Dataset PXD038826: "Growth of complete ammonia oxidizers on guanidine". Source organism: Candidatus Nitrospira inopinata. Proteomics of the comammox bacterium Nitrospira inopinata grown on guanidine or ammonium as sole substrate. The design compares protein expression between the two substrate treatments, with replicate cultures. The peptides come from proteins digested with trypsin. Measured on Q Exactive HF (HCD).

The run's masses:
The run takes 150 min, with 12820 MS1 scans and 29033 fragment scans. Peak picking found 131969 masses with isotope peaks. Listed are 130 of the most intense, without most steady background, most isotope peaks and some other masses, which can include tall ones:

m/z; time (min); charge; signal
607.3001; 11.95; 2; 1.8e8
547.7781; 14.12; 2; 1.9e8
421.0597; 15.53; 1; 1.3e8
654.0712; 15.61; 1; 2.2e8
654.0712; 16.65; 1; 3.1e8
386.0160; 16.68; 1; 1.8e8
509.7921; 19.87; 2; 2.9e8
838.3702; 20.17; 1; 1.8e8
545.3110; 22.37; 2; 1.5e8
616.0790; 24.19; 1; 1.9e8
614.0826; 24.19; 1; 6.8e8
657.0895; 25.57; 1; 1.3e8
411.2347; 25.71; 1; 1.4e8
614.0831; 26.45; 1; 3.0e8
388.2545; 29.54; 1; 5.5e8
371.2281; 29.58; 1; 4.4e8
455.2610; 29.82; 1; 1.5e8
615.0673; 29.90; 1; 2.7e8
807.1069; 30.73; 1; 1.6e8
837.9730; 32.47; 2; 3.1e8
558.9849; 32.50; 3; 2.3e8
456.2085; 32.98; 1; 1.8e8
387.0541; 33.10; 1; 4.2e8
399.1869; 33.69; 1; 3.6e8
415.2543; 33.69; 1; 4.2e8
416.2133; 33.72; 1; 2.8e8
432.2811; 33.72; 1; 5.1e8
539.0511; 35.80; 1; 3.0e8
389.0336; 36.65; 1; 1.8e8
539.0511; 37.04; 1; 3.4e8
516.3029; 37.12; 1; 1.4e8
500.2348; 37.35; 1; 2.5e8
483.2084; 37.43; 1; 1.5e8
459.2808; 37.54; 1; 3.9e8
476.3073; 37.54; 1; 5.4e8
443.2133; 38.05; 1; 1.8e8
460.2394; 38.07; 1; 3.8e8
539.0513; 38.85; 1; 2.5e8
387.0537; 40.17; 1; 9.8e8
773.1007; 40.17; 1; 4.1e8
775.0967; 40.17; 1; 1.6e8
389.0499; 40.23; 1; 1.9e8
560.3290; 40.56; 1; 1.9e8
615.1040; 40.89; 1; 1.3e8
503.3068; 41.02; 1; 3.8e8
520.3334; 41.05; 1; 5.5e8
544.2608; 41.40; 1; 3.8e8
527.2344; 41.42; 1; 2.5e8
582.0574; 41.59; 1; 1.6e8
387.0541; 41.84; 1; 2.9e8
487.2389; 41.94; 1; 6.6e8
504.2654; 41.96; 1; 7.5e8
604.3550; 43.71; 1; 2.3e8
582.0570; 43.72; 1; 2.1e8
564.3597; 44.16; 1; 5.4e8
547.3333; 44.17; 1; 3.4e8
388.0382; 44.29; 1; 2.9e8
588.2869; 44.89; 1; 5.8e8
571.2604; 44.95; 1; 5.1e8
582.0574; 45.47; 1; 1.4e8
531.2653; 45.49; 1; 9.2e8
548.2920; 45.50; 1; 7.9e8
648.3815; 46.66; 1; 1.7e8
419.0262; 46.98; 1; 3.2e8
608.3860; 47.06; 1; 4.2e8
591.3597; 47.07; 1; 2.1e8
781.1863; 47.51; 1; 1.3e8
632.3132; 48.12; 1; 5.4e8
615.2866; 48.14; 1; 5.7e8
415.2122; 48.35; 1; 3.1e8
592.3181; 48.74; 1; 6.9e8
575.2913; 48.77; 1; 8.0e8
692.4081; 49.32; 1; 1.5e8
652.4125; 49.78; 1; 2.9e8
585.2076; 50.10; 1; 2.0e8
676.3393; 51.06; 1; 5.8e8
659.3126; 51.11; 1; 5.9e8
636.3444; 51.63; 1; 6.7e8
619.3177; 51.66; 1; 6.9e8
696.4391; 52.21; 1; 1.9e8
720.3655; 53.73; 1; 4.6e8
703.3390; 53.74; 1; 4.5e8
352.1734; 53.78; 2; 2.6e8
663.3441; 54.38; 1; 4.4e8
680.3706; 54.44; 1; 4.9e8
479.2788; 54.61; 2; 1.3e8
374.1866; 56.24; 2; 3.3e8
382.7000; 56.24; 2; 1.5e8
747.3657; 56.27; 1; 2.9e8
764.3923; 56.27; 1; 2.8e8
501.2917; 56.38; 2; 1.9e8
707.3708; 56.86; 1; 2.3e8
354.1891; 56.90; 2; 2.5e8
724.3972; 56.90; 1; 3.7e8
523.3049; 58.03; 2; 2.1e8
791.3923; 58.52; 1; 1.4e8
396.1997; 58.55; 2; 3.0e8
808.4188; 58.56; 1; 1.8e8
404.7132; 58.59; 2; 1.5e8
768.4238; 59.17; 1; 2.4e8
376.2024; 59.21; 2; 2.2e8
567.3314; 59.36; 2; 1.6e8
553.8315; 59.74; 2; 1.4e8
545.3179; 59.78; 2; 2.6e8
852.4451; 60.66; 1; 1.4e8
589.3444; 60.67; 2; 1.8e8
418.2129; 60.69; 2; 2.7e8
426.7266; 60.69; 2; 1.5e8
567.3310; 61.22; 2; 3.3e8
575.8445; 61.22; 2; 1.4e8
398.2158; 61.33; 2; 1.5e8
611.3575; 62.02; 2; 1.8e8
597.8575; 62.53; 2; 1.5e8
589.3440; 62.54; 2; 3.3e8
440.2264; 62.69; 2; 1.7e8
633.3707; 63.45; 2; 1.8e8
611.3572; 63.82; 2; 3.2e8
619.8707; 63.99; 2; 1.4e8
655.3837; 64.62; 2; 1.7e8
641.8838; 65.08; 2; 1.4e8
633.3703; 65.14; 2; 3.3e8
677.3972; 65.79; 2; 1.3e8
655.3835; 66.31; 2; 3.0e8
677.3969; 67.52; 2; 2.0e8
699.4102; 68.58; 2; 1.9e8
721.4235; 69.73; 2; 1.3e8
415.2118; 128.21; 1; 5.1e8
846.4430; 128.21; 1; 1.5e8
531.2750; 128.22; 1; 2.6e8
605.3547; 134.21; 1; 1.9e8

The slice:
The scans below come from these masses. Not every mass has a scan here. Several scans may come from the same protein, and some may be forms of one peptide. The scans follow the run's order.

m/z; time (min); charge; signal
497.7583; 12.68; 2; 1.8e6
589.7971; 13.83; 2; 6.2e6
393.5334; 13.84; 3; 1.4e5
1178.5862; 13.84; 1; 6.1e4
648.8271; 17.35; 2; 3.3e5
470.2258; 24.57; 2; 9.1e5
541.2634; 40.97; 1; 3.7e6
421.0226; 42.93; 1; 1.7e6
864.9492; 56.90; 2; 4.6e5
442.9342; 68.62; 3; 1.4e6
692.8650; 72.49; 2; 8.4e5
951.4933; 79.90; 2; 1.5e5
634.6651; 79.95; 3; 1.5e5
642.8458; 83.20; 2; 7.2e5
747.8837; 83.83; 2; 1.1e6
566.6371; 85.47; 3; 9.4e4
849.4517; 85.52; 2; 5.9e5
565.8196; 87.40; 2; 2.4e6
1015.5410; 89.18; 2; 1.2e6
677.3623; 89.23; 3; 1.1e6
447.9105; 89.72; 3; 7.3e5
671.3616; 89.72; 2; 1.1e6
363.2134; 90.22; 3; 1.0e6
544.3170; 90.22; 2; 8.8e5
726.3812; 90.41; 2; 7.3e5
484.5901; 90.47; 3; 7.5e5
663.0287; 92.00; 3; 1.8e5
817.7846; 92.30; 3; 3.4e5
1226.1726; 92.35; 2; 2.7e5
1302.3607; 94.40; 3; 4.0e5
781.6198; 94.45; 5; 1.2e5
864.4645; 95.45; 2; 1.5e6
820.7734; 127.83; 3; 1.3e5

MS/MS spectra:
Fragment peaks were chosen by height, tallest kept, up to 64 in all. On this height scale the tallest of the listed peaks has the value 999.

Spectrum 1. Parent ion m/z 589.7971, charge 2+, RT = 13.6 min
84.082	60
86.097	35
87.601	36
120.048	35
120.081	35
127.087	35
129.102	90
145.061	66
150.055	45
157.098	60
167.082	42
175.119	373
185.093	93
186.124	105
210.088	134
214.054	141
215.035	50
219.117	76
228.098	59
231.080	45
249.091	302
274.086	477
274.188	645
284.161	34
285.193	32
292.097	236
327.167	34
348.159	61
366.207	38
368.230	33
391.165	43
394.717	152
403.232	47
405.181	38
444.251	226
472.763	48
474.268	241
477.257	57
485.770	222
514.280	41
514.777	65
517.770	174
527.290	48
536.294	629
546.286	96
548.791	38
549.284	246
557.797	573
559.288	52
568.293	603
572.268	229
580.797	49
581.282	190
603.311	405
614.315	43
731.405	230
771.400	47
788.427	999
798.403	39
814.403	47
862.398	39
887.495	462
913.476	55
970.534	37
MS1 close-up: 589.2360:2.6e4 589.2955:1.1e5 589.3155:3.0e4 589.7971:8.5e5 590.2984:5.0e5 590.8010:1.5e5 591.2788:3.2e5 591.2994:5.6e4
Call: [Carbamyl]-TM[Oxidation]VGKEAEVR (probable)
Protein: Protease Do (degP, A0A0S4KWP4, Candidatus Nitrospira)
Annotated peaks: 84.082 immonium K-NH3, 129.102 int VG-CO, 145.061 b1, 157.098 int VG, 175.119 y1, 186.124 int GK, 228.098 b2-CH4SO, 274.086 b2-H2O, 274.188 y2, 285.193 int VGK, 292.097 b2, 327.167 b3-CH4SO, 366.207 y6(2+), 391.165 b3, 394.717 y7(2+), 403.232 y3, 444.251 y8(2+), 474.268 y4, 485.770 y9-CH4SO(2+), 517.770 y9(2+), 557.797 precursor-CH4SO(2+), 581.282 precursor-NH3(2+), 603.311 y5, 731.405 y6, 771.400 y7-NH3, 788.427 y7, 887.495 y8, 970.534 y9-CH4SO

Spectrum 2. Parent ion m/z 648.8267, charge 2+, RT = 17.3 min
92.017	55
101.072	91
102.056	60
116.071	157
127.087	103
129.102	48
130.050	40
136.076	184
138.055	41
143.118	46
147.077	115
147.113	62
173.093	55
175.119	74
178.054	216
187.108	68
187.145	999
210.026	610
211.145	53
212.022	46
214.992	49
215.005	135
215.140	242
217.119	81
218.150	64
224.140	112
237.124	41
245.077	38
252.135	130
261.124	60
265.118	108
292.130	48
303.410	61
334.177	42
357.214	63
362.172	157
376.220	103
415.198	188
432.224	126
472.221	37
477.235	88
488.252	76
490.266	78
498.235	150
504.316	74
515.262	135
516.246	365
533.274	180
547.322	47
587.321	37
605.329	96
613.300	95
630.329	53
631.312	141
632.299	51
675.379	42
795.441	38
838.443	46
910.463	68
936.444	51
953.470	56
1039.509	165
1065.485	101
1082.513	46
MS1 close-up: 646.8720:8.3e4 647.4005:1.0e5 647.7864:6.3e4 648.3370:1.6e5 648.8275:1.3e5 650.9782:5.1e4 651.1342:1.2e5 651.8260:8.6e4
Call: TLEDYQK[Carbamyl]SAAK (probable)
Protein: Protease Do (degP, A0A0S4KWP4, Candidatus Nitrospira)
Annotated peaks: 101.072 immonium Q, 102.056 immonium E, 129.102 y1-H2O, 136.076 immonium Y, 147.113 y1, 187.145 a2, 215.140 b2, 218.150 y2, 376.220 y4, 477.235 y8(2+), 547.322 y5, 675.379 y6, 838.443 y7, 936.444 y8-NH3, 953.470 y8, 1065.485 y9-NH3, 1082.513 y9

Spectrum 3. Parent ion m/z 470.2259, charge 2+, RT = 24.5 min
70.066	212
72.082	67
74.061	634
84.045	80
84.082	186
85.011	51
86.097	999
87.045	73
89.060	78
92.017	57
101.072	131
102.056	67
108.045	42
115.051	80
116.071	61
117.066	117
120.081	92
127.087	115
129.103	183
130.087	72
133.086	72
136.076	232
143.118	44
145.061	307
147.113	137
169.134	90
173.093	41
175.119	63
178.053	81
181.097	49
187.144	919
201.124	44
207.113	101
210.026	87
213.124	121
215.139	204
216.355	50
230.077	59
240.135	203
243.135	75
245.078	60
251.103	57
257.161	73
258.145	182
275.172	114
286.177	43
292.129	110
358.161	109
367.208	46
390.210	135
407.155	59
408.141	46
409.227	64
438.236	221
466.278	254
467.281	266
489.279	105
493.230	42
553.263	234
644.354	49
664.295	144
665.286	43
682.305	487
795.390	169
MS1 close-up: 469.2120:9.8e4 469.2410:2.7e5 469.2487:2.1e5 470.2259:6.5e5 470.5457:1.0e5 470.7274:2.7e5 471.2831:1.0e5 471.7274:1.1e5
Call: [Carbamyl]-TLEDYQK (likely)
Protein: Protease Do (degP, A0A0S4KWP4, Candidatus Nitrospira), if the peptide is right
Annotated peaks: 74.061 immonium T, 84.045 immonium E-H2O, 84.082 immonium K-NH3, 86.097 immonium L/I, 101.072 immonium Q, 102.056 immonium E, 117.066 a1, 129.103 y1-H2O, 130.087 y1-NH3, 136.076 immonium Y, 145.061 b1, 147.113 y1, 240.135 b2-H2O, 257.161 y2-H2O, 258.145 b2, 275.172 y2, 358.161 int LED, 407.155 int DYQ, 408.141 int EDY, 438.236 y3, 553.263 y4, 664.295 y5-H2O, 682.305 y5, 795.390 y6

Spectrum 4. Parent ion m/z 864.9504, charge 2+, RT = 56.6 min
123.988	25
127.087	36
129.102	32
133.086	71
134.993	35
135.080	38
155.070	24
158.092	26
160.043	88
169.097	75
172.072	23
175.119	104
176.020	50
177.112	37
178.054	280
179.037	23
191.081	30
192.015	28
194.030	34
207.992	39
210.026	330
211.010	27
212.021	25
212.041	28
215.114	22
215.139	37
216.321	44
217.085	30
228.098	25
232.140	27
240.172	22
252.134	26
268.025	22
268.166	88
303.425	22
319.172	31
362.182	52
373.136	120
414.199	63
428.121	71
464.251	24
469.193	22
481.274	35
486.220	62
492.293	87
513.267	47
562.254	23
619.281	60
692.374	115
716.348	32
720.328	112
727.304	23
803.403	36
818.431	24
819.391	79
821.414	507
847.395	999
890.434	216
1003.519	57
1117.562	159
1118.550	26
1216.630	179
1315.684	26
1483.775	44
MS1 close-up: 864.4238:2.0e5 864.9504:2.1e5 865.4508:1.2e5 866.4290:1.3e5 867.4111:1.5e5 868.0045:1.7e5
Call: [Carbamyl]-TTPAVVNIAVTGGGESGR (probable)
Protein: Protease Do (degP, A0A0S4KWP4, Candidatus Nitrospira)
Annotated peaks: 158.092 y1-NH3, 172.072 int GGG, 175.119 y1, 215.114 y2-NH3, 228.098 b2-H2O, 232.140 y2, 268.166 int PAV, 319.172 y3, 414.199 b4, 481.274 int PAVVN, 513.267 b5, 562.254 y6, 619.281 y7, 720.328 y8, 819.391 y9, 890.434 y10, 1003.519 y11, 1117.562 y12, 1216.630 y13, 1483.775 y16

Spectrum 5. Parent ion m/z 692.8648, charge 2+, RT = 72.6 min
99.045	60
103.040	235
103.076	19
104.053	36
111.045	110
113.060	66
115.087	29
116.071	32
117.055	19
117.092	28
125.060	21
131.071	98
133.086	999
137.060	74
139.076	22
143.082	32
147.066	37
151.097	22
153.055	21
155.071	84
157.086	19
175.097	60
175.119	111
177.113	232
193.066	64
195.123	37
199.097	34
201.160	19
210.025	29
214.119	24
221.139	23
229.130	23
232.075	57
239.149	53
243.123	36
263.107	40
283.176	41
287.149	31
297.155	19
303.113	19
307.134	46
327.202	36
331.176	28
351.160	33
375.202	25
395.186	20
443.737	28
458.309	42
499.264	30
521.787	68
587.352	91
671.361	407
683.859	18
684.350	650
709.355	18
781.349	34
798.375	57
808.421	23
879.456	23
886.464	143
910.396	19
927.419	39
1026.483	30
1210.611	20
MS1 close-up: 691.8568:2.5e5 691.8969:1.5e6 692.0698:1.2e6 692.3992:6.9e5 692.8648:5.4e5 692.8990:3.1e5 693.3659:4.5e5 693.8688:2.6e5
Call: [Carbamyl]-VAERPSDEVLAR (probable)
Protein: Protease Do (degP, A0A0S4KWP4, Candidatus Nitrospira)
Annotated peaks: 115.087 a1, 143.082 b1, 175.119 y1, 214.119 b2, 229.130 y2-NH3, 443.737 y8(2+), 458.309 y4, 499.264 b4, 521.787 y9(2+), 587.352 y5, 683.859 precursor-H2O(2+), 684.350 precursor-NH3(2+), 781.349 b7-NH3, 798.375 b7, 886.464 y8, 910.396 b8-NH3, 927.419 b8, 1026.483 b9, 1210.611 b11

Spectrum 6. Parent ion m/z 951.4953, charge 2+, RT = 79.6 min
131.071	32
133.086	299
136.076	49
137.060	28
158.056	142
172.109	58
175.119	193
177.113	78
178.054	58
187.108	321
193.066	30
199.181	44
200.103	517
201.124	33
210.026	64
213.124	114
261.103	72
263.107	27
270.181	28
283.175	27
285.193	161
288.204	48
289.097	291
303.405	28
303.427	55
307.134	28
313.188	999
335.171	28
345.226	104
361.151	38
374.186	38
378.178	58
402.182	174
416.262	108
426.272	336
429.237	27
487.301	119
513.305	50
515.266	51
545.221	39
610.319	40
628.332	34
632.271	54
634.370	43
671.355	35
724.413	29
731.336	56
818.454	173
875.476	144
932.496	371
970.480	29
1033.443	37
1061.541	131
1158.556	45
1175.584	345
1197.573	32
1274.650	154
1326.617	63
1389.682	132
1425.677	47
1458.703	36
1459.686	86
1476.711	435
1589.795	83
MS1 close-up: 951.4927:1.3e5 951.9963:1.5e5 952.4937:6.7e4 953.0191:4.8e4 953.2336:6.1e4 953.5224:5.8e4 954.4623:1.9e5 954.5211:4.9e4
Call: [Carbamyl]-GVLISDVNEGGPSFAAGIR (probable)
Protein: Protease Do (degP, A0A0S4KWP4, Candidatus Nitrospira)
Annotated peaks: 172.109 a2, 175.119 y1, 200.103 b2, 201.124 int IS, 285.193 a3, 288.204 y2, 313.188 b3, 345.226 y3, 416.262 y4, 426.272 b4, 429.237 y9-H2O(2+), 487.301 y5, 513.305 b5, 610.319 b6-H2O, 628.332 b6, 634.370 y6, 818.454 y8, 875.476 y9, 932.496 y10, 970.480 b9, 1061.541 y11, 1158.556 y12-NH3, 1175.584 y12, 1274.650 y13, 1389.682 y14, 1458.703 y15-H2O, 1459.686 y15-NH3, 1476.711 y15, 1589.795 y16

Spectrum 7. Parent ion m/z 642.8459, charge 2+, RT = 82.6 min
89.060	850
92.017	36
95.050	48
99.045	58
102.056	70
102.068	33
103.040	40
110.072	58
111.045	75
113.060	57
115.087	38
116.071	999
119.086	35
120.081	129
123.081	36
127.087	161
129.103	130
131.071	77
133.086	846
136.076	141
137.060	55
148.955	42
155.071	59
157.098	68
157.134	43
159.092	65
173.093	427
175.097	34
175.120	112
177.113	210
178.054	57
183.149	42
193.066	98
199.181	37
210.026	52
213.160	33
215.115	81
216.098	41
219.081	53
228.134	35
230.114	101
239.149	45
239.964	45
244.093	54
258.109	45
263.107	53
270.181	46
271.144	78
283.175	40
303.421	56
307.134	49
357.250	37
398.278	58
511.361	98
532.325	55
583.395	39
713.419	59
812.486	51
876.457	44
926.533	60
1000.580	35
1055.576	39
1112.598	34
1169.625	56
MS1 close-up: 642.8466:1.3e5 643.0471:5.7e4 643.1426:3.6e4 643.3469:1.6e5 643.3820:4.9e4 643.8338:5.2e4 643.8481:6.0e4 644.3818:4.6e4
Call: KGVLISDVNEGGP (confident)
Protein: Protease Do (degP, A0A0S4KWP4, Candidatus Nitrospira)
Annotated peaks: 102.056 immonium E, 116.071 y1, 173.093 y2, 230.114 y3, 244.093 int EGG, 270.181 int GVL, 398.278 b4, 511.361 b5, 713.419 b7, 812.486 b8, 926.533 b9, 1055.576 b10, 1112.598 b11, 1169.625 b12

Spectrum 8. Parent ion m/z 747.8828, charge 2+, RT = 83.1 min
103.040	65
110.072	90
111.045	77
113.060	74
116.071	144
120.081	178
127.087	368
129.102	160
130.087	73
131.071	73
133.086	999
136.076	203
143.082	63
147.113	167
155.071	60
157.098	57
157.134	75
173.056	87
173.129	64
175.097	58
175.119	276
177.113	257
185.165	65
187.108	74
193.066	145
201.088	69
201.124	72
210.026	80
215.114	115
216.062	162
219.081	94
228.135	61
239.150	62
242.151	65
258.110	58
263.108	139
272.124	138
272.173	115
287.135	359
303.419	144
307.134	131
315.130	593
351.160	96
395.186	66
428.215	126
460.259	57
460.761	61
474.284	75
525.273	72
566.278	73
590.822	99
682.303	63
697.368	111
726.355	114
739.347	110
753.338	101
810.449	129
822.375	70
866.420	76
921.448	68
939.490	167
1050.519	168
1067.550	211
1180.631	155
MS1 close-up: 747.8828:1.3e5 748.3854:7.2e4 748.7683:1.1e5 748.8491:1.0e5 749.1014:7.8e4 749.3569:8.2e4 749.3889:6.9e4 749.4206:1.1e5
Call: [Carbamyl]-GDVIQEINHEAVK (likely)
Protein: Protease Do (degP, A0A0S4KWP4, Candidatus Nitrospira), if the peptide is right
Annotated peaks: 110.072 immonium H, 129.102 y1-H2O, 130.087 y1-NH3, 147.113 y1, 216.062 b2, 287.135 a3, 315.130 b3, 428.215 b4, 525.273 y9-H2O(2+), 590.822 y10(2+), 697.368 y6, 810.449 y7, 939.490 y8, 1050.519 y9-NH3, 1067.550 y9, 1180.631 y10

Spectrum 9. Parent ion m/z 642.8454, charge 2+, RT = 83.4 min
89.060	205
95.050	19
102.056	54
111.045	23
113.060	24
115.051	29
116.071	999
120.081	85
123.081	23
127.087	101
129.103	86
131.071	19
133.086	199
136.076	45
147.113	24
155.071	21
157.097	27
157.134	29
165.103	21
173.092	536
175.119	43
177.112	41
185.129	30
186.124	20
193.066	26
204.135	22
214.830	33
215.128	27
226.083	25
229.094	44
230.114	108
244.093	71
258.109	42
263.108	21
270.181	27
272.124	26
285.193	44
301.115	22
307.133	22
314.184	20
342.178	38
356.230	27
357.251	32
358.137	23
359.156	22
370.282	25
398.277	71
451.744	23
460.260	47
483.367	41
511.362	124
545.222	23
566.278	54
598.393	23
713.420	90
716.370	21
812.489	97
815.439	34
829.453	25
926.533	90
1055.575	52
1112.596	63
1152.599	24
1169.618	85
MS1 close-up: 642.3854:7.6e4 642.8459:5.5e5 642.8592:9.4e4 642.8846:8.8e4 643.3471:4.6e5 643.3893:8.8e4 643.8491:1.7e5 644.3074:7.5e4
Same precursor as scan 7. Shared peaks include that scan's b8, b9, b10, b11, b12, y1, y2 and y3.
Call: KGVLISDVNEGGP (confident)
Protein: Protease Do (degP, A0A0S4KWP4, Candidatus Nitrospira)
Annotated peaks: 102.056 immonium E, 115.051 int GG, 116.071 y1, 129.103 int GV-CO, 157.097 int GV, 173.092 y2, 186.124 b2, 226.083 int NE-H2O, 230.114 y3, 244.093 int NE, 270.181 int GVL, 285.193 b3, 301.115 int NEG, 358.137 int NEGG, 359.156 y4, 370.282 a4, 398.277 b4, 483.367 a5, 511.362 b5, 598.393 b6, 713.420 b7, 812.489 b8, 926.533 b9, 1055.575 b10, 1112.596 b11, 1152.599 b12-NH3, 1169.618 b12

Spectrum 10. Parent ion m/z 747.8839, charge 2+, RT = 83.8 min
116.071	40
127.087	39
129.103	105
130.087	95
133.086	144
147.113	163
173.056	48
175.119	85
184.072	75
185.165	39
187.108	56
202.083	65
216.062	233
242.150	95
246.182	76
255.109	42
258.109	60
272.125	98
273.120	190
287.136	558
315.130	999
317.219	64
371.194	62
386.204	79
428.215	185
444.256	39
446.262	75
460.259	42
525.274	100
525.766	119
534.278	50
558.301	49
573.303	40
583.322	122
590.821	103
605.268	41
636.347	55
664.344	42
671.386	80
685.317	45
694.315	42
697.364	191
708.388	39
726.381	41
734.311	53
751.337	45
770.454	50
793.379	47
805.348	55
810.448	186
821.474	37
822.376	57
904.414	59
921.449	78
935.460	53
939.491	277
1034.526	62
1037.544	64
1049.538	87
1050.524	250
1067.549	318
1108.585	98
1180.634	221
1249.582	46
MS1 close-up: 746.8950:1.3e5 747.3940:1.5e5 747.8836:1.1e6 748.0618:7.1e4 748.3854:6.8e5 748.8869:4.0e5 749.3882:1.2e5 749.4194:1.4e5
Call: [Carbamyl]-GDVIQEINHEAVK (probable)
Protein: Protease Do (degP, A0A0S4KWP4, Candidatus Nitrospira)
Annotated peaks: 129.103 y1-H2O, 130.087 y1-NH3, 147.113 y1, 216.062 b2, 242.150 int IQ, 246.182 y2, 258.109 int QE, 287.136 a3, 315.130 b3, 317.219 y3, 371.194 int IQE, 428.215 b4, 446.262 y4, 525.274 y9-H2O(2+), 525.766 y9-NH3(2+), 534.278 y9(2+), 583.322 y5, 590.821 y10(2+), 685.317 b6, 697.364 y6, 810.448 y7, 939.491 y8, 1049.538 y9-H2O, 1050.524 y9-NH3, 1067.549 y9, 1180.634 y10, 1249.582 b11

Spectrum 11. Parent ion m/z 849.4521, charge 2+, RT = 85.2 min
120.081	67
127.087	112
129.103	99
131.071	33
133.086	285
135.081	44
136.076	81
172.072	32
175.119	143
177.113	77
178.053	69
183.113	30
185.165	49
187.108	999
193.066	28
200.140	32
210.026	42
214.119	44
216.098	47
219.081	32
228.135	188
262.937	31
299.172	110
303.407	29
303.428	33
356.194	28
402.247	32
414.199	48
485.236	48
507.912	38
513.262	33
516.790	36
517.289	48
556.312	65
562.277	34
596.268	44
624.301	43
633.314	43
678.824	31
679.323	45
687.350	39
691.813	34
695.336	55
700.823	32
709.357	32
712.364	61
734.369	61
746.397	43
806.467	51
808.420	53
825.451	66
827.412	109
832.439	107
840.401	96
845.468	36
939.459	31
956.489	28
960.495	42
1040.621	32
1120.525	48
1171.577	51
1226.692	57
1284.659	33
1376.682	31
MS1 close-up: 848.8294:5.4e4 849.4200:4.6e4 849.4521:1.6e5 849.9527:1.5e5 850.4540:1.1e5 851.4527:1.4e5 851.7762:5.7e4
Call: VQALDNALMSQLNIPA (confident)
Protein: Protease Do (degP, A0A0S4KWP4, Candidatus Nitrospira)
Annotated peaks: 187.108 y2, 200.140 a2, 228.135 b2, 299.172 b3, 356.194 int QLN, 414.199 int ALDN, 624.301 b6-NH3, 695.336 b7-NH3, 712.364 b7, 808.420 b8-NH3, 825.451 b8, 939.459 b9-NH3, 956.489 b9, 1171.577 b11, 1284.659 b12

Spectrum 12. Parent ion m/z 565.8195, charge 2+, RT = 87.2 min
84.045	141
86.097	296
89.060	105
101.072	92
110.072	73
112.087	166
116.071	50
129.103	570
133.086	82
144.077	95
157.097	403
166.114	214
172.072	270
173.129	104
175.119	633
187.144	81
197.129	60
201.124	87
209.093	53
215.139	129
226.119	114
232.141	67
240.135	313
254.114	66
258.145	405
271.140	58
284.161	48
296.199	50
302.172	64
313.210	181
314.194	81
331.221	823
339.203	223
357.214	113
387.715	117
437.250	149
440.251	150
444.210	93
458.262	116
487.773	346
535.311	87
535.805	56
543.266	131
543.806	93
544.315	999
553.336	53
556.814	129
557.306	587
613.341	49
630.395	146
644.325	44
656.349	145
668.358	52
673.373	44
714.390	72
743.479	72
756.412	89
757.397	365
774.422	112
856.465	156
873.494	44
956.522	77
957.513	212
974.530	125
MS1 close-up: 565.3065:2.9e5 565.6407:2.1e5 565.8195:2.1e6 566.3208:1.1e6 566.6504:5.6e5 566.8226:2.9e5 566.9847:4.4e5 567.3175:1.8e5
Call: [Carbamyl]-ITVTLNDRR (probable)
Protein: Protease Do (degP, A0A0S4KWP4, Candidatus Nitrospira)
Annotated peaks: 86.097 immonium L/I, 112.087 immonium R-NH3, 129.103 a1, 157.097 b1, 173.129 int TV-CO, 175.119 y1, 187.144 int TL-CO, 197.129 int TL-H2O, 201.124 int TV, 215.139 int TL, 240.135 b2-H2O, 258.145 b2, 284.161 int TVT-H2O, 302.172 int TVT, 313.210 y2-H2O, 314.194 y2-NH3, 331.221 y2, 339.203 b3-H2O, 357.214 b3, 387.715 y6(2+), 437.250 y7(2+), 440.251 b4-H2O, 444.210 int TLND, 458.262 b4, 487.773 y8(2+), 543.266 y4-NH3, 553.336 b5-H2O, 556.814 precursor-H2O(2+), 557.306 precursor-NH3(2+), 656.349 y5-NH3, 668.358 b6-NH3, 673.373 y5, 756.412 y6-H2O, 757.397 y6-NH3, 774.422 y6, 856.465 y7-NH3, 873.494 y7, 956.522 b8, 957.513 y8-NH3, 974.530 y8

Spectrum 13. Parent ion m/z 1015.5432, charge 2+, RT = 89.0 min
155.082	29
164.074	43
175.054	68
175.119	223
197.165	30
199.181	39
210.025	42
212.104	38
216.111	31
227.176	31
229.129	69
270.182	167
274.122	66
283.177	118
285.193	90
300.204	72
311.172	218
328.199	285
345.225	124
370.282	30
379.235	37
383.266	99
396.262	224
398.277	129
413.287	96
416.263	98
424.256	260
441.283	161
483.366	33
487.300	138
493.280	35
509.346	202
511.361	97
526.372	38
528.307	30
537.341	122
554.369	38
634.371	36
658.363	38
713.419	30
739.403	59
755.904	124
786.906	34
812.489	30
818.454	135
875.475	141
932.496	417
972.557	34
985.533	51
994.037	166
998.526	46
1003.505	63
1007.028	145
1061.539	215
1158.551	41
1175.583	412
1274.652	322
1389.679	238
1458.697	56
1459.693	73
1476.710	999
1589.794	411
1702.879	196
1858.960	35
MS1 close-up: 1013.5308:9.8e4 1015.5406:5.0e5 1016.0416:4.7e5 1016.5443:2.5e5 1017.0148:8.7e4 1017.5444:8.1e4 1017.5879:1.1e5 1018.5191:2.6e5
Compared with scan 6, the neutral mass is about 128.10 Da heavier. Shared peaks include scan 6's y9, y10, y11, y12, y13, y14, y15 and y16. Moved by the same mass: scan 6's b2 to 328.199 (b3 here), b3 to 441.283 (b4 here), b4 to 554.369 (b5 here).
Call: K[Carbamyl]GVLISDVNEGGPSFAAGIR (likely); or [Carbamyl]-KGVLISDVNEGGPSFAAGIR (unlikely)
The fragments leave the site open.
Protein: Protease Do (degP, A0A0S4KWP4, Candidatus Nitrospira)
Annotated peaks, taking the likeliest candidate: 155.082 int GP, 175.119 y1, 199.181 int LI-CO, 212.104 b2-NH3, 227.176 int LI, 229.129 b2, 270.182 int GVL, 300.204 a3, 311.172 b3-NH3, 328.199 b3, 345.225 y3, 383.266 int GVLI, 413.287 a4, 416.263 y4, 424.256 b4-NH3, 441.283 b4, 487.300 y5, 526.372 a5, 537.341 b5-NH3, 554.369 b5, 634.371 y6, 739.403 b7-NH3, 818.454 y8, 875.475 y9, 932.496 y10, 1007.028 precursor-NH3(2+), 1061.539 y11, 1158.551 y12-NH3, 1175.583 y12, 1274.652 y13, 1389.679 y14, 1458.697 y15-H2O, 1459.693 y15-NH3, 1476.710 y15, 1589.794 y16, 1702.879 y17, 1858.960 y19

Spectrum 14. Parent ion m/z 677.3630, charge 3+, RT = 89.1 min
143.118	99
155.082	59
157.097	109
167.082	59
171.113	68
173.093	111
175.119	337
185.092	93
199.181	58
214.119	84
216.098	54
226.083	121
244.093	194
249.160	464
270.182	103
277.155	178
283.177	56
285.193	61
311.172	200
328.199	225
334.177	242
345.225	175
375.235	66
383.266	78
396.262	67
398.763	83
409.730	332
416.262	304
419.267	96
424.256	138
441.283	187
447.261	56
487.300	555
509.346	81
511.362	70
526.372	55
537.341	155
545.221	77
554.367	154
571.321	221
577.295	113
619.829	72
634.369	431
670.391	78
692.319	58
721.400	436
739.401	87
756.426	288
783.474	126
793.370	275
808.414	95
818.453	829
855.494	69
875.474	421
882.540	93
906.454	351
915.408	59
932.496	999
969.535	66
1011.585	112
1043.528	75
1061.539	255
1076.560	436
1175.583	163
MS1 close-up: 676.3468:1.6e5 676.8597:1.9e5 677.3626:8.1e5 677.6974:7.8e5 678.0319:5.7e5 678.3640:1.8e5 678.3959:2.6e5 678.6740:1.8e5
Relative to scan 6, this peptide measures about 128.09 Da heavier. Shared peaks include that scan's y4, y5, y6, y8, y9, y10, y11 and y12. Moved by the same mass: scan 6's b2 to 328.199 (b3 here), b3 to 441.283 (b4 here), b4 to 554.367 (b5 here), b6 to 756.426 (b7 here).
Call: [Carbamyl]-KGVLISDVNEGGPSFAAGIR (probable)
Protein: Protease Do (degP, A0A0S4KWP4, Candidatus Nitrospira)
Annotated peaks: 143.118 int GI-CO, 155.082 int GP, 157.097 int GV, 167.082 int PS-H2O, 171.113 int GI, 175.119 y1, 185.092 int PS, 214.119 int VN, 216.098 int NE-CO, 226.083 int NE-H2O, 244.093 int NE, 270.182 int GVL, 311.172 b3-NH3, 328.199 b3, 345.225 y3, 383.266 int GVLI, 409.730 y8(2+), 416.262 y4, 424.256 b4-NH3, 441.283 b4, 487.300 y5, 526.372 a5, 537.341 b5-NH3, 554.367 b5, 634.369 y6, 721.400 y7, 739.401 b7-NH3, 756.426 b7, 818.453 y8, 855.494 b8, 875.474 y9, 932.496 y10, 969.535 b9, 1043.528 y11-H2O, 1061.539 y11, 1175.583 y12

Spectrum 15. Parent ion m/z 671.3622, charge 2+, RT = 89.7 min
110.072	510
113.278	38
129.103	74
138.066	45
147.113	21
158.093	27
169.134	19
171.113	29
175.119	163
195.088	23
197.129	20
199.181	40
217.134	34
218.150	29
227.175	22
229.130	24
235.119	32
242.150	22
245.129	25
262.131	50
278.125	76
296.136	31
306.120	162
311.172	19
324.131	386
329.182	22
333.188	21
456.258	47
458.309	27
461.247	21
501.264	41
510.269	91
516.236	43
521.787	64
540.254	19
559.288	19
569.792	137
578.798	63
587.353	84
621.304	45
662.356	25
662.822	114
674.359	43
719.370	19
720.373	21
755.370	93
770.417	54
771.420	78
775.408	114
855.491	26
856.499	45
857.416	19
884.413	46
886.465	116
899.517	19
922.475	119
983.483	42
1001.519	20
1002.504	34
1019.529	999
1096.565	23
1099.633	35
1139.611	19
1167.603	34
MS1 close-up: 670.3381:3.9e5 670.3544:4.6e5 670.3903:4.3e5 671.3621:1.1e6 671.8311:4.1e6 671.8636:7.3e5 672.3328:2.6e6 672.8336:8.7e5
Compared with scan 5, the neutral mass is about 43.01 Da lighter. The peaks in common include that scan's y1, y4, y5, y8 and y9(2+). Moved by the same mass: that scan's b2 to 171.113, b4 to 456.258, b7 to 755.370, b8 to 884.413, b9 to 983.483.
Call: VAERPSDEVLAR (confident)
Protein: Protease Do (degP, A0A0S4KWP4, Candidatus Nitrospira)
Annotated peaks: 158.093 y1-NH3, 171.113 b2, 175.119 y1, 229.130 y2-NH3, 456.258 b4, 458.309 y4, 521.787 y9(2+), 587.353 y5, 662.356 precursor-H2O(2+), 755.370 b7, 884.413 b8, 886.465 y8, 983.483 b9, 1096.565 b10, 1139.611 a11, 1167.603 b11

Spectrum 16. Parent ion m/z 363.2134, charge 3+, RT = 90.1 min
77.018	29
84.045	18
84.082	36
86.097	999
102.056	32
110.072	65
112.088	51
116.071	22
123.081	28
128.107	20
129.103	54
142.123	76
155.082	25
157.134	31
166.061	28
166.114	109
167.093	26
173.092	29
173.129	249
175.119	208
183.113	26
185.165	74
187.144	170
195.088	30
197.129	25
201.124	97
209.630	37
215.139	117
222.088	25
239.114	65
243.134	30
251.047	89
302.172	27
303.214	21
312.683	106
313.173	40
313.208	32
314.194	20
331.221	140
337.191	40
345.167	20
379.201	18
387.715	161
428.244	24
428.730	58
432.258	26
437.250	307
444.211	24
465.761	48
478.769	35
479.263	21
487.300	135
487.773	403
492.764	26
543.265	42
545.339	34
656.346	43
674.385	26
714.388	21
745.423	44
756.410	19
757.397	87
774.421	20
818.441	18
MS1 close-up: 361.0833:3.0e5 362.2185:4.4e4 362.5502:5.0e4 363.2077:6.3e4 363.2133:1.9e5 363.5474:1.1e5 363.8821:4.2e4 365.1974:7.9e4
Compared with scan 12, the neutral mass is about 43.01 Da lighter. Shared peaks include scan 12's y1, y2, y6, y6(2+), y7(2+) and y8(2+). Shifted by that mass: scan 12's b2 to 215.139.
Call: ITVTLNDRR (confident)
Protein: Protease Do (degP, A0A0S4KWP4, Candidatus Nitrospira)
Annotated peaks: 86.097 immonium L/I, 112.088 immonium R-NH3, 166.114 y2(2+), 173.129 int TV-CO, 175.119 y1, 183.113 int TV-H2O, 187.144 a2, 197.129 b2-H2O, 201.124 int TV, 215.139 b2, 302.172 int TVT, 313.208 y2-H2O, 314.194 y2-NH3, 331.221 y2, 337.191 y5(2+), 379.201 y6-NH3(2+), 387.715 y6(2+), 437.250 y7(2+), 444.211 int TLND, 478.769 y8-H2O(2+), 479.263 y8-NH3(2+), 487.773 y8(2+), 543.265 y4-NH3, 656.346 y5-NH3, 756.410 y6-H2O, 774.421 y6

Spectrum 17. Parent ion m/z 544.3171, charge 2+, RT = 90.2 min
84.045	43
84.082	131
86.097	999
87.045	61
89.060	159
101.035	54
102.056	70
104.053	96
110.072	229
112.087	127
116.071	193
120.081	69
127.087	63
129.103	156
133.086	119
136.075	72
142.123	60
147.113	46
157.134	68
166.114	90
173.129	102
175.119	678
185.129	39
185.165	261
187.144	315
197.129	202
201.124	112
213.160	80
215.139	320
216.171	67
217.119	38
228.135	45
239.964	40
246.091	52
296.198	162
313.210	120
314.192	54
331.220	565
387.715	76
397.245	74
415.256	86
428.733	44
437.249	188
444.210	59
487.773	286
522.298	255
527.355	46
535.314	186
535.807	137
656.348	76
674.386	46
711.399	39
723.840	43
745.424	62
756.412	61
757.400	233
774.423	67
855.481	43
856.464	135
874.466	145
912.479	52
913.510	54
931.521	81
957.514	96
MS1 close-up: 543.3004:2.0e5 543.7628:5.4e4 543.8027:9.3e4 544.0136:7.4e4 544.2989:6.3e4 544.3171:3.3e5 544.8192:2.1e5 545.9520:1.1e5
Same neutral mass as scan 16, in a different charge state and at about the same time. The peaks in common include that scan's b2, y1, y2, y6, y6(2+), y7(2+) and y8(2+).
Call: ITVTLNDRR (confident)
Protein: Protease Do (degP, A0A0S4KWP4, Candidatus Nitrospira)
Annotated peaks: 86.097 immonium L/I, 112.087 immonium R-NH3, 173.129 int TV-CO, 175.119 y1, 187.144 a2, 197.129 b2-H2O, 201.124 int TV, 215.139 b2, 228.135 int LN, 296.198 b3-H2O, 313.210 y2-H2O, 314.192 y2-NH3, 331.220 y2, 387.715 y6(2+), 397.245 b4-H2O, 415.256 b4, 428.733 y7-NH3(2+), 437.249 y7(2+), 444.210 int TLND, 487.773 y8(2+), 535.314 precursor-H2O(2+), 535.807 precursor-NH3(2+), 656.348 y5-NH3, 756.412 y6-H2O, 774.423 y6, 855.481 y7-H2O, 856.464 y7-NH3, 913.510 b8, 957.514 y8-NH3

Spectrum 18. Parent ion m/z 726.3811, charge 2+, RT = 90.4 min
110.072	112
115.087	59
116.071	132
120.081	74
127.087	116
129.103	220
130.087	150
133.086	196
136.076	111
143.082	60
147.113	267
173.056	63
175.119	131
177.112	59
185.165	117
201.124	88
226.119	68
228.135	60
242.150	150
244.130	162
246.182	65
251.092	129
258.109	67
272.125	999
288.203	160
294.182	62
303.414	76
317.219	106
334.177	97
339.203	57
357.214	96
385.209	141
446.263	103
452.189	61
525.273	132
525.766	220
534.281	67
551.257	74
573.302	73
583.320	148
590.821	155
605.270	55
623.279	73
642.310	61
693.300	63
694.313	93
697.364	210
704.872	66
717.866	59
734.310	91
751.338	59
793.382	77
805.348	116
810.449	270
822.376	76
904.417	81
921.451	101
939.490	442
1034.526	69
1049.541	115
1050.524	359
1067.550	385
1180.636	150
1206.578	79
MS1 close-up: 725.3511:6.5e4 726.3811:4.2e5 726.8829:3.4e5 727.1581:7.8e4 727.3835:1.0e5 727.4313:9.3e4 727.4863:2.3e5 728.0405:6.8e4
Against scan 10, the neutral mass is about 43.01 Da lighter. Recurring here: scan 10's y5, y6, y7, y8, y9, y9(2+), y10 and y10(2+). Moved by the same mass: that scan's b2 to 173.056, b3 to 272.125, b4 to 385.209, b6 to 642.310, b11 to 1206.578.
Call: GDVIQEINHEAVK (confident)
Protein: Protease Do (degP, A0A0S4KWP4, Candidatus Nitrospira)
Annotated peaks: 110.072 immonium H, 129.103 y1-H2O, 130.087 y1-NH3, 147.113 y1, 173.056 b2, 228.135 int IN, 242.150 int IQ, 244.130 a3, 246.182 y2, 258.109 int QE, 272.125 b3, 317.219 y3, 357.214 a4, 385.209 b4, 446.263 y4, 452.189 int NHEA, 525.273 y9-H2O(2+), 525.766 y9-NH3(2+), 534.281 y9(2+), 583.320 y5, 590.821 y10(2+), 642.310 b6, 697.364 y6, 717.866 precursor-NH3(2+), 810.449 y7, 939.490 y8, 1049.541 y9-H2O, 1050.524 y9-NH3, 1067.550 y9, 1180.636 y10, 1206.578 b11

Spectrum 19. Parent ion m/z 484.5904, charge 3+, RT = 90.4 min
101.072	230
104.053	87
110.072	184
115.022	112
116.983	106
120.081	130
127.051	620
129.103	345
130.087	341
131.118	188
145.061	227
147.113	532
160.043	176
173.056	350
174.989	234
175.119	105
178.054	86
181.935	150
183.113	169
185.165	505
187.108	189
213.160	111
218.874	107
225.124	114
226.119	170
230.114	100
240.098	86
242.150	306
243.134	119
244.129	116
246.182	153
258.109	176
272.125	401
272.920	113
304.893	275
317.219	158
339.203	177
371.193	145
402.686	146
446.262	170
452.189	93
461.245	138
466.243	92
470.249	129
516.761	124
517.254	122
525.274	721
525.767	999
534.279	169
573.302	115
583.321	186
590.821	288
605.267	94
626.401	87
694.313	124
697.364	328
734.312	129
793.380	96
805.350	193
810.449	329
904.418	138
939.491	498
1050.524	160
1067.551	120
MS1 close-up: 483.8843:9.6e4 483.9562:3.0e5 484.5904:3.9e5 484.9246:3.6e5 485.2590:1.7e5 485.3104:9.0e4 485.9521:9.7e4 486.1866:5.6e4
The same neutral mass as scan 18, at another charge and at about the same time. Shared peaks include that scan's y4, y5, y6, y7, y8, y9, y9(2+) and y10(2+).
Call: GDVIQEINHEAVK (confident)
Protein: Protease Do (degP, A0A0S4KWP4, Candidatus Nitrospira)
Annotated peaks: 101.072 immonium Q, 110.072 immonium H, 129.103 y1-H2O, 130.087 y1-NH3, 145.061 a2, 147.113 y1, 173.056 b2, 185.165 int VI-CO, 213.160 int VI, 225.124 int EI-H2O, 230.114 int QE-CO, 240.098 int QE-H2O, 242.150 int IQ, 243.134 int EI, 244.129 a3, 246.182 y2, 258.109 int QE, 272.125 b3, 317.219 y3, 371.193 int IQE, 446.262 y4, 452.189 int NHEA, 461.245 y8-H2O(2+), 470.249 y8(2+), 525.274 y9-H2O(2+), 525.767 y9-NH3(2+), 534.279 y9(2+), 583.321 y5, 590.821 y10(2+), 697.364 y6, 810.449 y7, 939.491 y8, 1050.524 y9-NH3, 1067.551 y9

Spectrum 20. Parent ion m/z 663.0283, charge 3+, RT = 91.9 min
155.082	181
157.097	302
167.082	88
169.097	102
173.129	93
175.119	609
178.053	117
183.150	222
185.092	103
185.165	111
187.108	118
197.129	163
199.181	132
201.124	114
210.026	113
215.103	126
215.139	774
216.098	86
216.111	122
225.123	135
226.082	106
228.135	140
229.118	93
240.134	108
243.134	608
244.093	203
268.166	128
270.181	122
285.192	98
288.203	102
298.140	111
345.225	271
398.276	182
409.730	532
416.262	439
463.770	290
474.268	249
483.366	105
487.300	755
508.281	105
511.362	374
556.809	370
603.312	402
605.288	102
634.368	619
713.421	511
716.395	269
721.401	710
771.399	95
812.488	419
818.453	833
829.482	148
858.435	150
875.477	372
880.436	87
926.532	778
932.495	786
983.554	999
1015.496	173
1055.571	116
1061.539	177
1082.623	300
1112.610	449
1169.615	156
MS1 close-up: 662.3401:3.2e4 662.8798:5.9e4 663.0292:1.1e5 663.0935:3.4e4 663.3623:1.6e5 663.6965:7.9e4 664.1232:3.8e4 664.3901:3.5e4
Against scan 14, this peptide measures about 43.00 Da lighter. The peaks in common include scan 14's y5, y6, y7, y8, y8(2+), y9, y10 and y11. Moved by the same mass: scan 14's b3 to 285.192, b4 to 398.276, b5 to 511.362, b7 to 713.421, b8 to 812.488.
Call: KGVLISDVNEGGPSFAAGIR (confident)
Protein: Protease Do (degP, A0A0S4KWP4, Candidatus Nitrospira)
Annotated peaks: 155.082 int GP, 157.097 int GV, 167.082 int PS-H2O, 169.097 b2-NH3, 173.129 int IS-CO, 175.119 y1, 185.092 int PS, 187.108 int DV-CO, 201.124 int IS, 215.103 int DV, 216.098 int NE-CO, 226.082 int NE-H2O, 244.093 int NE, 268.166 b3-NH3, 270.181 int GVL, 285.192 b3, 288.203 y2, 345.225 y3, 398.276 b4, 409.730 y8(2+), 416.262 y4, 463.770 b9(2+), 483.366 a5, 487.300 y5, 511.362 b5, 634.368 y6, 713.421 b7, 721.401 y7, 812.488 b8, 818.453 y8, 875.477 y9, 926.532 b9, 932.495 y10, 1055.571 b10, 1061.539 y11, 1169.615 b12

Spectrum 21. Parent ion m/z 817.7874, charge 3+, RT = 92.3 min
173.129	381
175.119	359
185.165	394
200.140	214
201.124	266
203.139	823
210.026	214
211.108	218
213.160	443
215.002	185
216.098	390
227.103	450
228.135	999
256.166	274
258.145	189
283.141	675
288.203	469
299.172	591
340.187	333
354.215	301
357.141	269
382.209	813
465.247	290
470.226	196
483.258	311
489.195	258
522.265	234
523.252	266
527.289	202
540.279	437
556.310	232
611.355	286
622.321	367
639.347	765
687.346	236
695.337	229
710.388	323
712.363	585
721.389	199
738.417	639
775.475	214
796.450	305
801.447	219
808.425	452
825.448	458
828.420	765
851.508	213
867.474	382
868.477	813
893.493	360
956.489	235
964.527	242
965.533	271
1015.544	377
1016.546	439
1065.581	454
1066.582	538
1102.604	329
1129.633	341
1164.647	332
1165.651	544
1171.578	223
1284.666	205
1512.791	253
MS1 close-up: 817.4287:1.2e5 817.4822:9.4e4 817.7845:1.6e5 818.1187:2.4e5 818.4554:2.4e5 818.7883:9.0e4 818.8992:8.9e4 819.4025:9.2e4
Against scan 11, this peptide measures about 753.45 Da heavier. Shared peaks include that scan's b2, b3, b7, b8, b9, b11 and b12.
Call: VQALDNALMSQLNIPANVTGVVIA (probable)
Protein: Protease Do (degP, A0A0S4KWP4, Candidatus Nitrospira)
Annotated peaks: 200.140 a2, 203.139 y2, 211.108 b2-NH3, 228.135 b2, 256.166 int GVV, 258.145 int VTG, 283.141 int PAN, 299.172 b3, 382.209 int PANV, 483.258 int PANVT, 527.289 b5, 540.279 int PANVTG, 695.337 b7-NH3, 712.363 b7, 808.425 b8-NH3, 825.448 b8, 956.489 b9, 1171.578 b11, 1284.666 b12

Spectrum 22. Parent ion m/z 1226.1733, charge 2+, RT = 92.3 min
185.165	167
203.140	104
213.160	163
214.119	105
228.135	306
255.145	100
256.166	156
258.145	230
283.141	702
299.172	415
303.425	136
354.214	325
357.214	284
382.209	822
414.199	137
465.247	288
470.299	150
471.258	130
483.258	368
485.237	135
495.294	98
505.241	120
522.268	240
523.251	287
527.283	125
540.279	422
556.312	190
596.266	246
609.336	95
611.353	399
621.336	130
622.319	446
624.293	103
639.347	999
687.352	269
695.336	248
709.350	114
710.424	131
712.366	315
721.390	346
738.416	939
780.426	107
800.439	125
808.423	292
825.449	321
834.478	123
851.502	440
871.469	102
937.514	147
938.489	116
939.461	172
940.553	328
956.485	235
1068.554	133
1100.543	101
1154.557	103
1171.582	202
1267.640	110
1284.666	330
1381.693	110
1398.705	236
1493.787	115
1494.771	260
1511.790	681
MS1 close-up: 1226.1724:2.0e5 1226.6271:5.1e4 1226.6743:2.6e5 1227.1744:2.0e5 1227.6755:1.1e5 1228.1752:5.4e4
Same neutral mass as scan 21, in a different charge state and at about the same time. Recurring here: scan 21's b3, b5, b7, b8, b9, b11, b12 and y2.
Call: VQALDNALMSQLNIPANVTGVVIA (probable)
Protein: Protease Do (degP, A0A0S4KWP4, Candidatus Nitrospira)
Annotated peaks: 203.140 y2, 228.135 b2, 256.166 int GVV, 258.145 int VTG, 283.141 int PAN, 299.172 b3, 357.214 int VTGV, 382.209 int PANV, 414.199 int ALDN, 483.258 int PANVT, 527.283 b5, 540.279 int PANVTG, 695.336 b7-NH3, 712.366 b7, 808.423 b8-NH3, 825.449 b8, 938.489 b9-H2O, 939.461 b9-NH3, 940.553 y10, 956.485 b9, 1154.557 b11-NH3, 1171.582 b11, 1267.640 b12-NH3, 1284.666 b12, 1381.693 b13-NH3, 1398.705 b13, 1493.787 b14-H2O, 1494.771 b14-NH3, 1511.790 b14

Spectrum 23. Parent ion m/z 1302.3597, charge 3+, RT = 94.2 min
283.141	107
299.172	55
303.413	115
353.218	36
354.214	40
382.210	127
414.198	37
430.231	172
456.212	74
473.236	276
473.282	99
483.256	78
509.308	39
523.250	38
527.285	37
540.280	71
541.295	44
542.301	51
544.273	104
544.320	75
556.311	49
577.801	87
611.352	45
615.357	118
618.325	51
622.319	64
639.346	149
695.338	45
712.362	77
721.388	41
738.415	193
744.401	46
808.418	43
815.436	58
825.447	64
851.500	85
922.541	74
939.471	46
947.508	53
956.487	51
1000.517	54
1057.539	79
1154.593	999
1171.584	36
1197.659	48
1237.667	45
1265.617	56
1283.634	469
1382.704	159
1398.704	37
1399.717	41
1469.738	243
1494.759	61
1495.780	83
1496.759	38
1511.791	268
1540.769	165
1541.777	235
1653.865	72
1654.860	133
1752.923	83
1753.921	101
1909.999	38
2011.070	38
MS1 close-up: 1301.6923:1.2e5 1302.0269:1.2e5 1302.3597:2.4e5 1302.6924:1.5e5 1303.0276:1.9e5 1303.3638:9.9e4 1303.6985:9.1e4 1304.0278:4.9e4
Call: VQALDNALMSQLNIPANVTGVVIASVEPGGQAEAAGLQR with an M+3 precursor (probable)
Protein: Protease Do (degP, A0A0S4KWP4, Candidatus Nitrospira)
Annotated peaks: 283.141 int PAN, 299.172 b3, 382.210 int PANV, 414.198 int ALDN, 473.282 y4, 483.256 int PANVT, 527.285 b5, 540.280 int PANVTG, 544.320 y5, 577.801 y12(2+), 615.357 y6, 695.338 b7-NH3, 712.362 b7, 744.401 y7, 808.418 b8-NH3, 815.436 y8, 825.447 b8, 956.487 b9, 1000.517 y10, 1057.539 y11, 1154.593 y12, 1171.584 b11, 1265.617 y13-H2O, 1283.634 y13, 1382.704 y14, 1398.704 b13, 1399.717 b13 iso1, 1469.738 y15, 1494.759 b14-NH3, 1511.791 b14, 1540.769 y16, 1541.777 y16 iso1, 1653.865 y17, 1654.860 y17 iso1, 1752.923 y18, 1753.921 y18 iso1

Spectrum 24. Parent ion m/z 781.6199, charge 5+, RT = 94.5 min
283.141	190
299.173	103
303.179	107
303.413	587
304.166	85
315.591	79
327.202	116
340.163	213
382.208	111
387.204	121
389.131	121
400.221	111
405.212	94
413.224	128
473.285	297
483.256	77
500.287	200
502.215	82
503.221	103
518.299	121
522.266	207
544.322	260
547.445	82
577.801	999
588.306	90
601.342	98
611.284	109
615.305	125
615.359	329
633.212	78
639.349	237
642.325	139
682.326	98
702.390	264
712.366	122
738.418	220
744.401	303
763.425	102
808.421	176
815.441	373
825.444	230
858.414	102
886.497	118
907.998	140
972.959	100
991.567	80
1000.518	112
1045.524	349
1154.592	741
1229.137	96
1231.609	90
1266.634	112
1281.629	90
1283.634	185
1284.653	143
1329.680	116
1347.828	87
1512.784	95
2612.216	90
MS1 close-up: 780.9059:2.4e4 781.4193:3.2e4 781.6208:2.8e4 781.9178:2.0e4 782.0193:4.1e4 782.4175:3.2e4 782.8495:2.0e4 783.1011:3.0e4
Call: VQALDNALMSQLNIPANVTGVVIASVEPGGQAEAAGLQR with an M+2 precursor (probable)
Protein: Protease Do (degP, A0A0S4KWP4, Candidatus Nitrospira)
Annotated peaks: 283.141 int PAN, 299.173 b3, 303.179 y2, 340.163 int PGGQ, 382.208 int PANV, 473.285 y4, 483.256 int PANVT, 544.322 y5, 577.801 y12(2+), 615.359 y6, 642.325 y13(2+), 712.366 b7, 744.401 y7, 808.421 b8-NH3, 815.441 y8, 825.444 b8, 1000.518 y10, 1154.592 y12, 1283.634 y13, 1284.653 b12

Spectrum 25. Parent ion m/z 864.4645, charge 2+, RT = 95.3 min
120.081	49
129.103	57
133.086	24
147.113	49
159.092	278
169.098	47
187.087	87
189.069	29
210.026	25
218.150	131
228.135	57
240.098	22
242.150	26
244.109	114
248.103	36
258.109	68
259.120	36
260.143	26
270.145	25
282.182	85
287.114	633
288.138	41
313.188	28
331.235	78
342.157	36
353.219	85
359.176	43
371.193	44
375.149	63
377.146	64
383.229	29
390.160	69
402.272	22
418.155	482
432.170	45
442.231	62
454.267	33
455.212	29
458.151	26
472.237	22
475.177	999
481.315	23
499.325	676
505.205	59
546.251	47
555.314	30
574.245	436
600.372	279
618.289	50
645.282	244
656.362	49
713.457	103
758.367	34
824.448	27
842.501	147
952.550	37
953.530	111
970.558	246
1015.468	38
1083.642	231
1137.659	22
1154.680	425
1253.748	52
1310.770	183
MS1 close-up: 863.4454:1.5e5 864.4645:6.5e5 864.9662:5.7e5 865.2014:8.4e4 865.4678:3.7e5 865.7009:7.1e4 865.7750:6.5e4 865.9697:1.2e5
Call: [Carbamyl]-GWMGVAIQEITPALAK (probable)
Protein: Protease Do (degP, A0A0S4KWP4, Candidatus Nitrospira)
Annotated peaks: 129.103 y1-H2O, 147.113 y1, 159.092 immonium W, 169.098 int PA, 189.069 int MG, 218.150 y2, 228.135 int GVA, 240.098 int QE-H2O, 242.150 int IQ, 258.109 int QE, 259.120 a2, 270.145 int TPA, 282.182 int PAL, 287.114 b2, 288.138 int MGV, 313.188 int AIQ, 331.235 y3, 353.219 int PALA, 359.176 int MGVA, 371.193 int IQE, 375.149 int WMG, 383.229 int ITPA, 390.160 a3, 402.272 y4, 418.155 b3, 442.231 int AIQE, 475.177 b4, 499.325 y5, 546.251 a5, 574.245 b5, 600.372 y6, 645.282 b6, 713.457 y7, 758.367 b7, 842.501 y8, 952.550 y9-H2O, 953.530 y9-NH3, 970.558 y9, 1015.468 b9, 1083.642 y10, 1137.659 y11-NH3, 1154.680 y11, 1253.748 y12, 1310.770 y13

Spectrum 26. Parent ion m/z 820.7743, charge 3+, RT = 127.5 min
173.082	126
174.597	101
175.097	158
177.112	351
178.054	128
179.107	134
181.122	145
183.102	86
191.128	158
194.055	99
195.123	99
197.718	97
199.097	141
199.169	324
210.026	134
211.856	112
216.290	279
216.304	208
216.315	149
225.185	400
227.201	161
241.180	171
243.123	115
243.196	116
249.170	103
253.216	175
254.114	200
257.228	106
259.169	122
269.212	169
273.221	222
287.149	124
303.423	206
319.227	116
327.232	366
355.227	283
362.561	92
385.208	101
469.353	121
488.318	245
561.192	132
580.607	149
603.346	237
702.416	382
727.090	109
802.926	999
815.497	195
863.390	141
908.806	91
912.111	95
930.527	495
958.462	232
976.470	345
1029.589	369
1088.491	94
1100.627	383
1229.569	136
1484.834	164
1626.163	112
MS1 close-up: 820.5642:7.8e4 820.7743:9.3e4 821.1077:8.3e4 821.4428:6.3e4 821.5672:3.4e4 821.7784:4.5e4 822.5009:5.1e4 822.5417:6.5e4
Call: TGGSEGVGFAIPSSIAVDIVDSLLR (probable)
Protein: Protease Do (degP, A0A0S4KWP4, Candidatus Nitrospira)
Annotated peaks: 385.208 int IPSS, 488.318 y4, 603.346 y5, 702.416 y6, 815.497 y7, 863.390 b10, 930.527 y8, 958.462 b11-H2O, 976.470 b11, 1029.589 y9, 1100.627 y10, 1229.569 b14-H2O, 1484.834 y14

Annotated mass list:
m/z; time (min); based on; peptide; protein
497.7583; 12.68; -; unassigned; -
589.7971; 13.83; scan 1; [Carbamyl]-TM[Oxidation]VGKEAEVR; degP
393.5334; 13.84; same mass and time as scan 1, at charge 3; [Carbamyl]-TM[Oxidation]VGKEAEVR; degP
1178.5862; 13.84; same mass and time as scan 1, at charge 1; [Carbamyl]-TM[Oxidation]VGKEAEVR; degP
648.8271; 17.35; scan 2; TLEDYQK[Carbamyl]SAAK; degP
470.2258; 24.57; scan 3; [Carbamyl]-TLEDYQK (uncertain); degP, if the peptide is right
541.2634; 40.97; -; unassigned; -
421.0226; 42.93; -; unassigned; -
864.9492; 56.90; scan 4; [Carbamyl]-TTPAVVNIAVTGGGESGR; degP
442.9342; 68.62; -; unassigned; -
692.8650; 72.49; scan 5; [Carbamyl]-VAERPSDEVLAR; degP
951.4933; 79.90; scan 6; [Carbamyl]-GVLISDVNEGGPSFAAGIR; degP
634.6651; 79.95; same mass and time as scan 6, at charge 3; [Carbamyl]-GVLISDVNEGGPSFAAGIR; degP
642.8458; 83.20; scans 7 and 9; KGVLISDVNEGGP; degP
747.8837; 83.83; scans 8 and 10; [Carbamyl]-GDVIQEINHEAVK; degP
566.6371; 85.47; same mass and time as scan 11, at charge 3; VQALDNALMSQLNIPA; degP
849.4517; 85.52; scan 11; VQALDNALMSQLNIPA; degP
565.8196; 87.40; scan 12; [Carbamyl]-ITVTLNDRR; degP
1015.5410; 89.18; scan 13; K[Carbamyl]GVLISDVNEGGPSFAAGIR (site uncertain); degP
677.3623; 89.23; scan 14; [Carbamyl]-KGVLISDVNEGGPSFAAGIR; degP
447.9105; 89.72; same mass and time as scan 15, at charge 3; VAERPSDEVLAR; degP
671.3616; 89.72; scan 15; VAERPSDEVLAR; degP
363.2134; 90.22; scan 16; ITVTLNDRR; degP
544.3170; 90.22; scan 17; ITVTLNDRR; degP
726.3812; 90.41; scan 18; GDVIQEINHEAVK; degP
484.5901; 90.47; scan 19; GDVIQEINHEAVK; degP
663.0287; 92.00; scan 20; KGVLISDVNEGGPSFAAGIR; degP
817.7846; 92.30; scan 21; VQALDNALMSQLNIPANVTGVVIA; degP
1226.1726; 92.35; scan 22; VQALDNALMSQLNIPANVTGVVIA; degP
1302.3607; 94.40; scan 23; VQALDNALMSQLNIPANVTGVVIASVEPGGQAEAAGLQR with an M+3 precursor; degP
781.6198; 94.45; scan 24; VQALDNALMSQLNIPANVTGVVIASVEPGGQAEAAGLQR with an M+2 precursor; degP
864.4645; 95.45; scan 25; [Carbamyl]-GWMGVAIQEITPALAK; degP
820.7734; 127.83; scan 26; TGGSEGVGFAIPSSIAVDIVDSLLR; degP

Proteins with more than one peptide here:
- Scans 1, 2, 4, 5, 6, 7, 9, 10, 11, 12, 13, 14, 15, 16, 17, 18, 19, 20, 21, 22, 23, 24, 25 and 26: 14 peptides of Protease Do (degP, A0A0S4KWP4, Candidatus Nitrospira). These scans cover residues 53-70, 142-150, 260-284, 291-306, 315-334, 360-369, 383-394 and 419-481 of its 506 residues. Scans 3 and 8 may belong here too.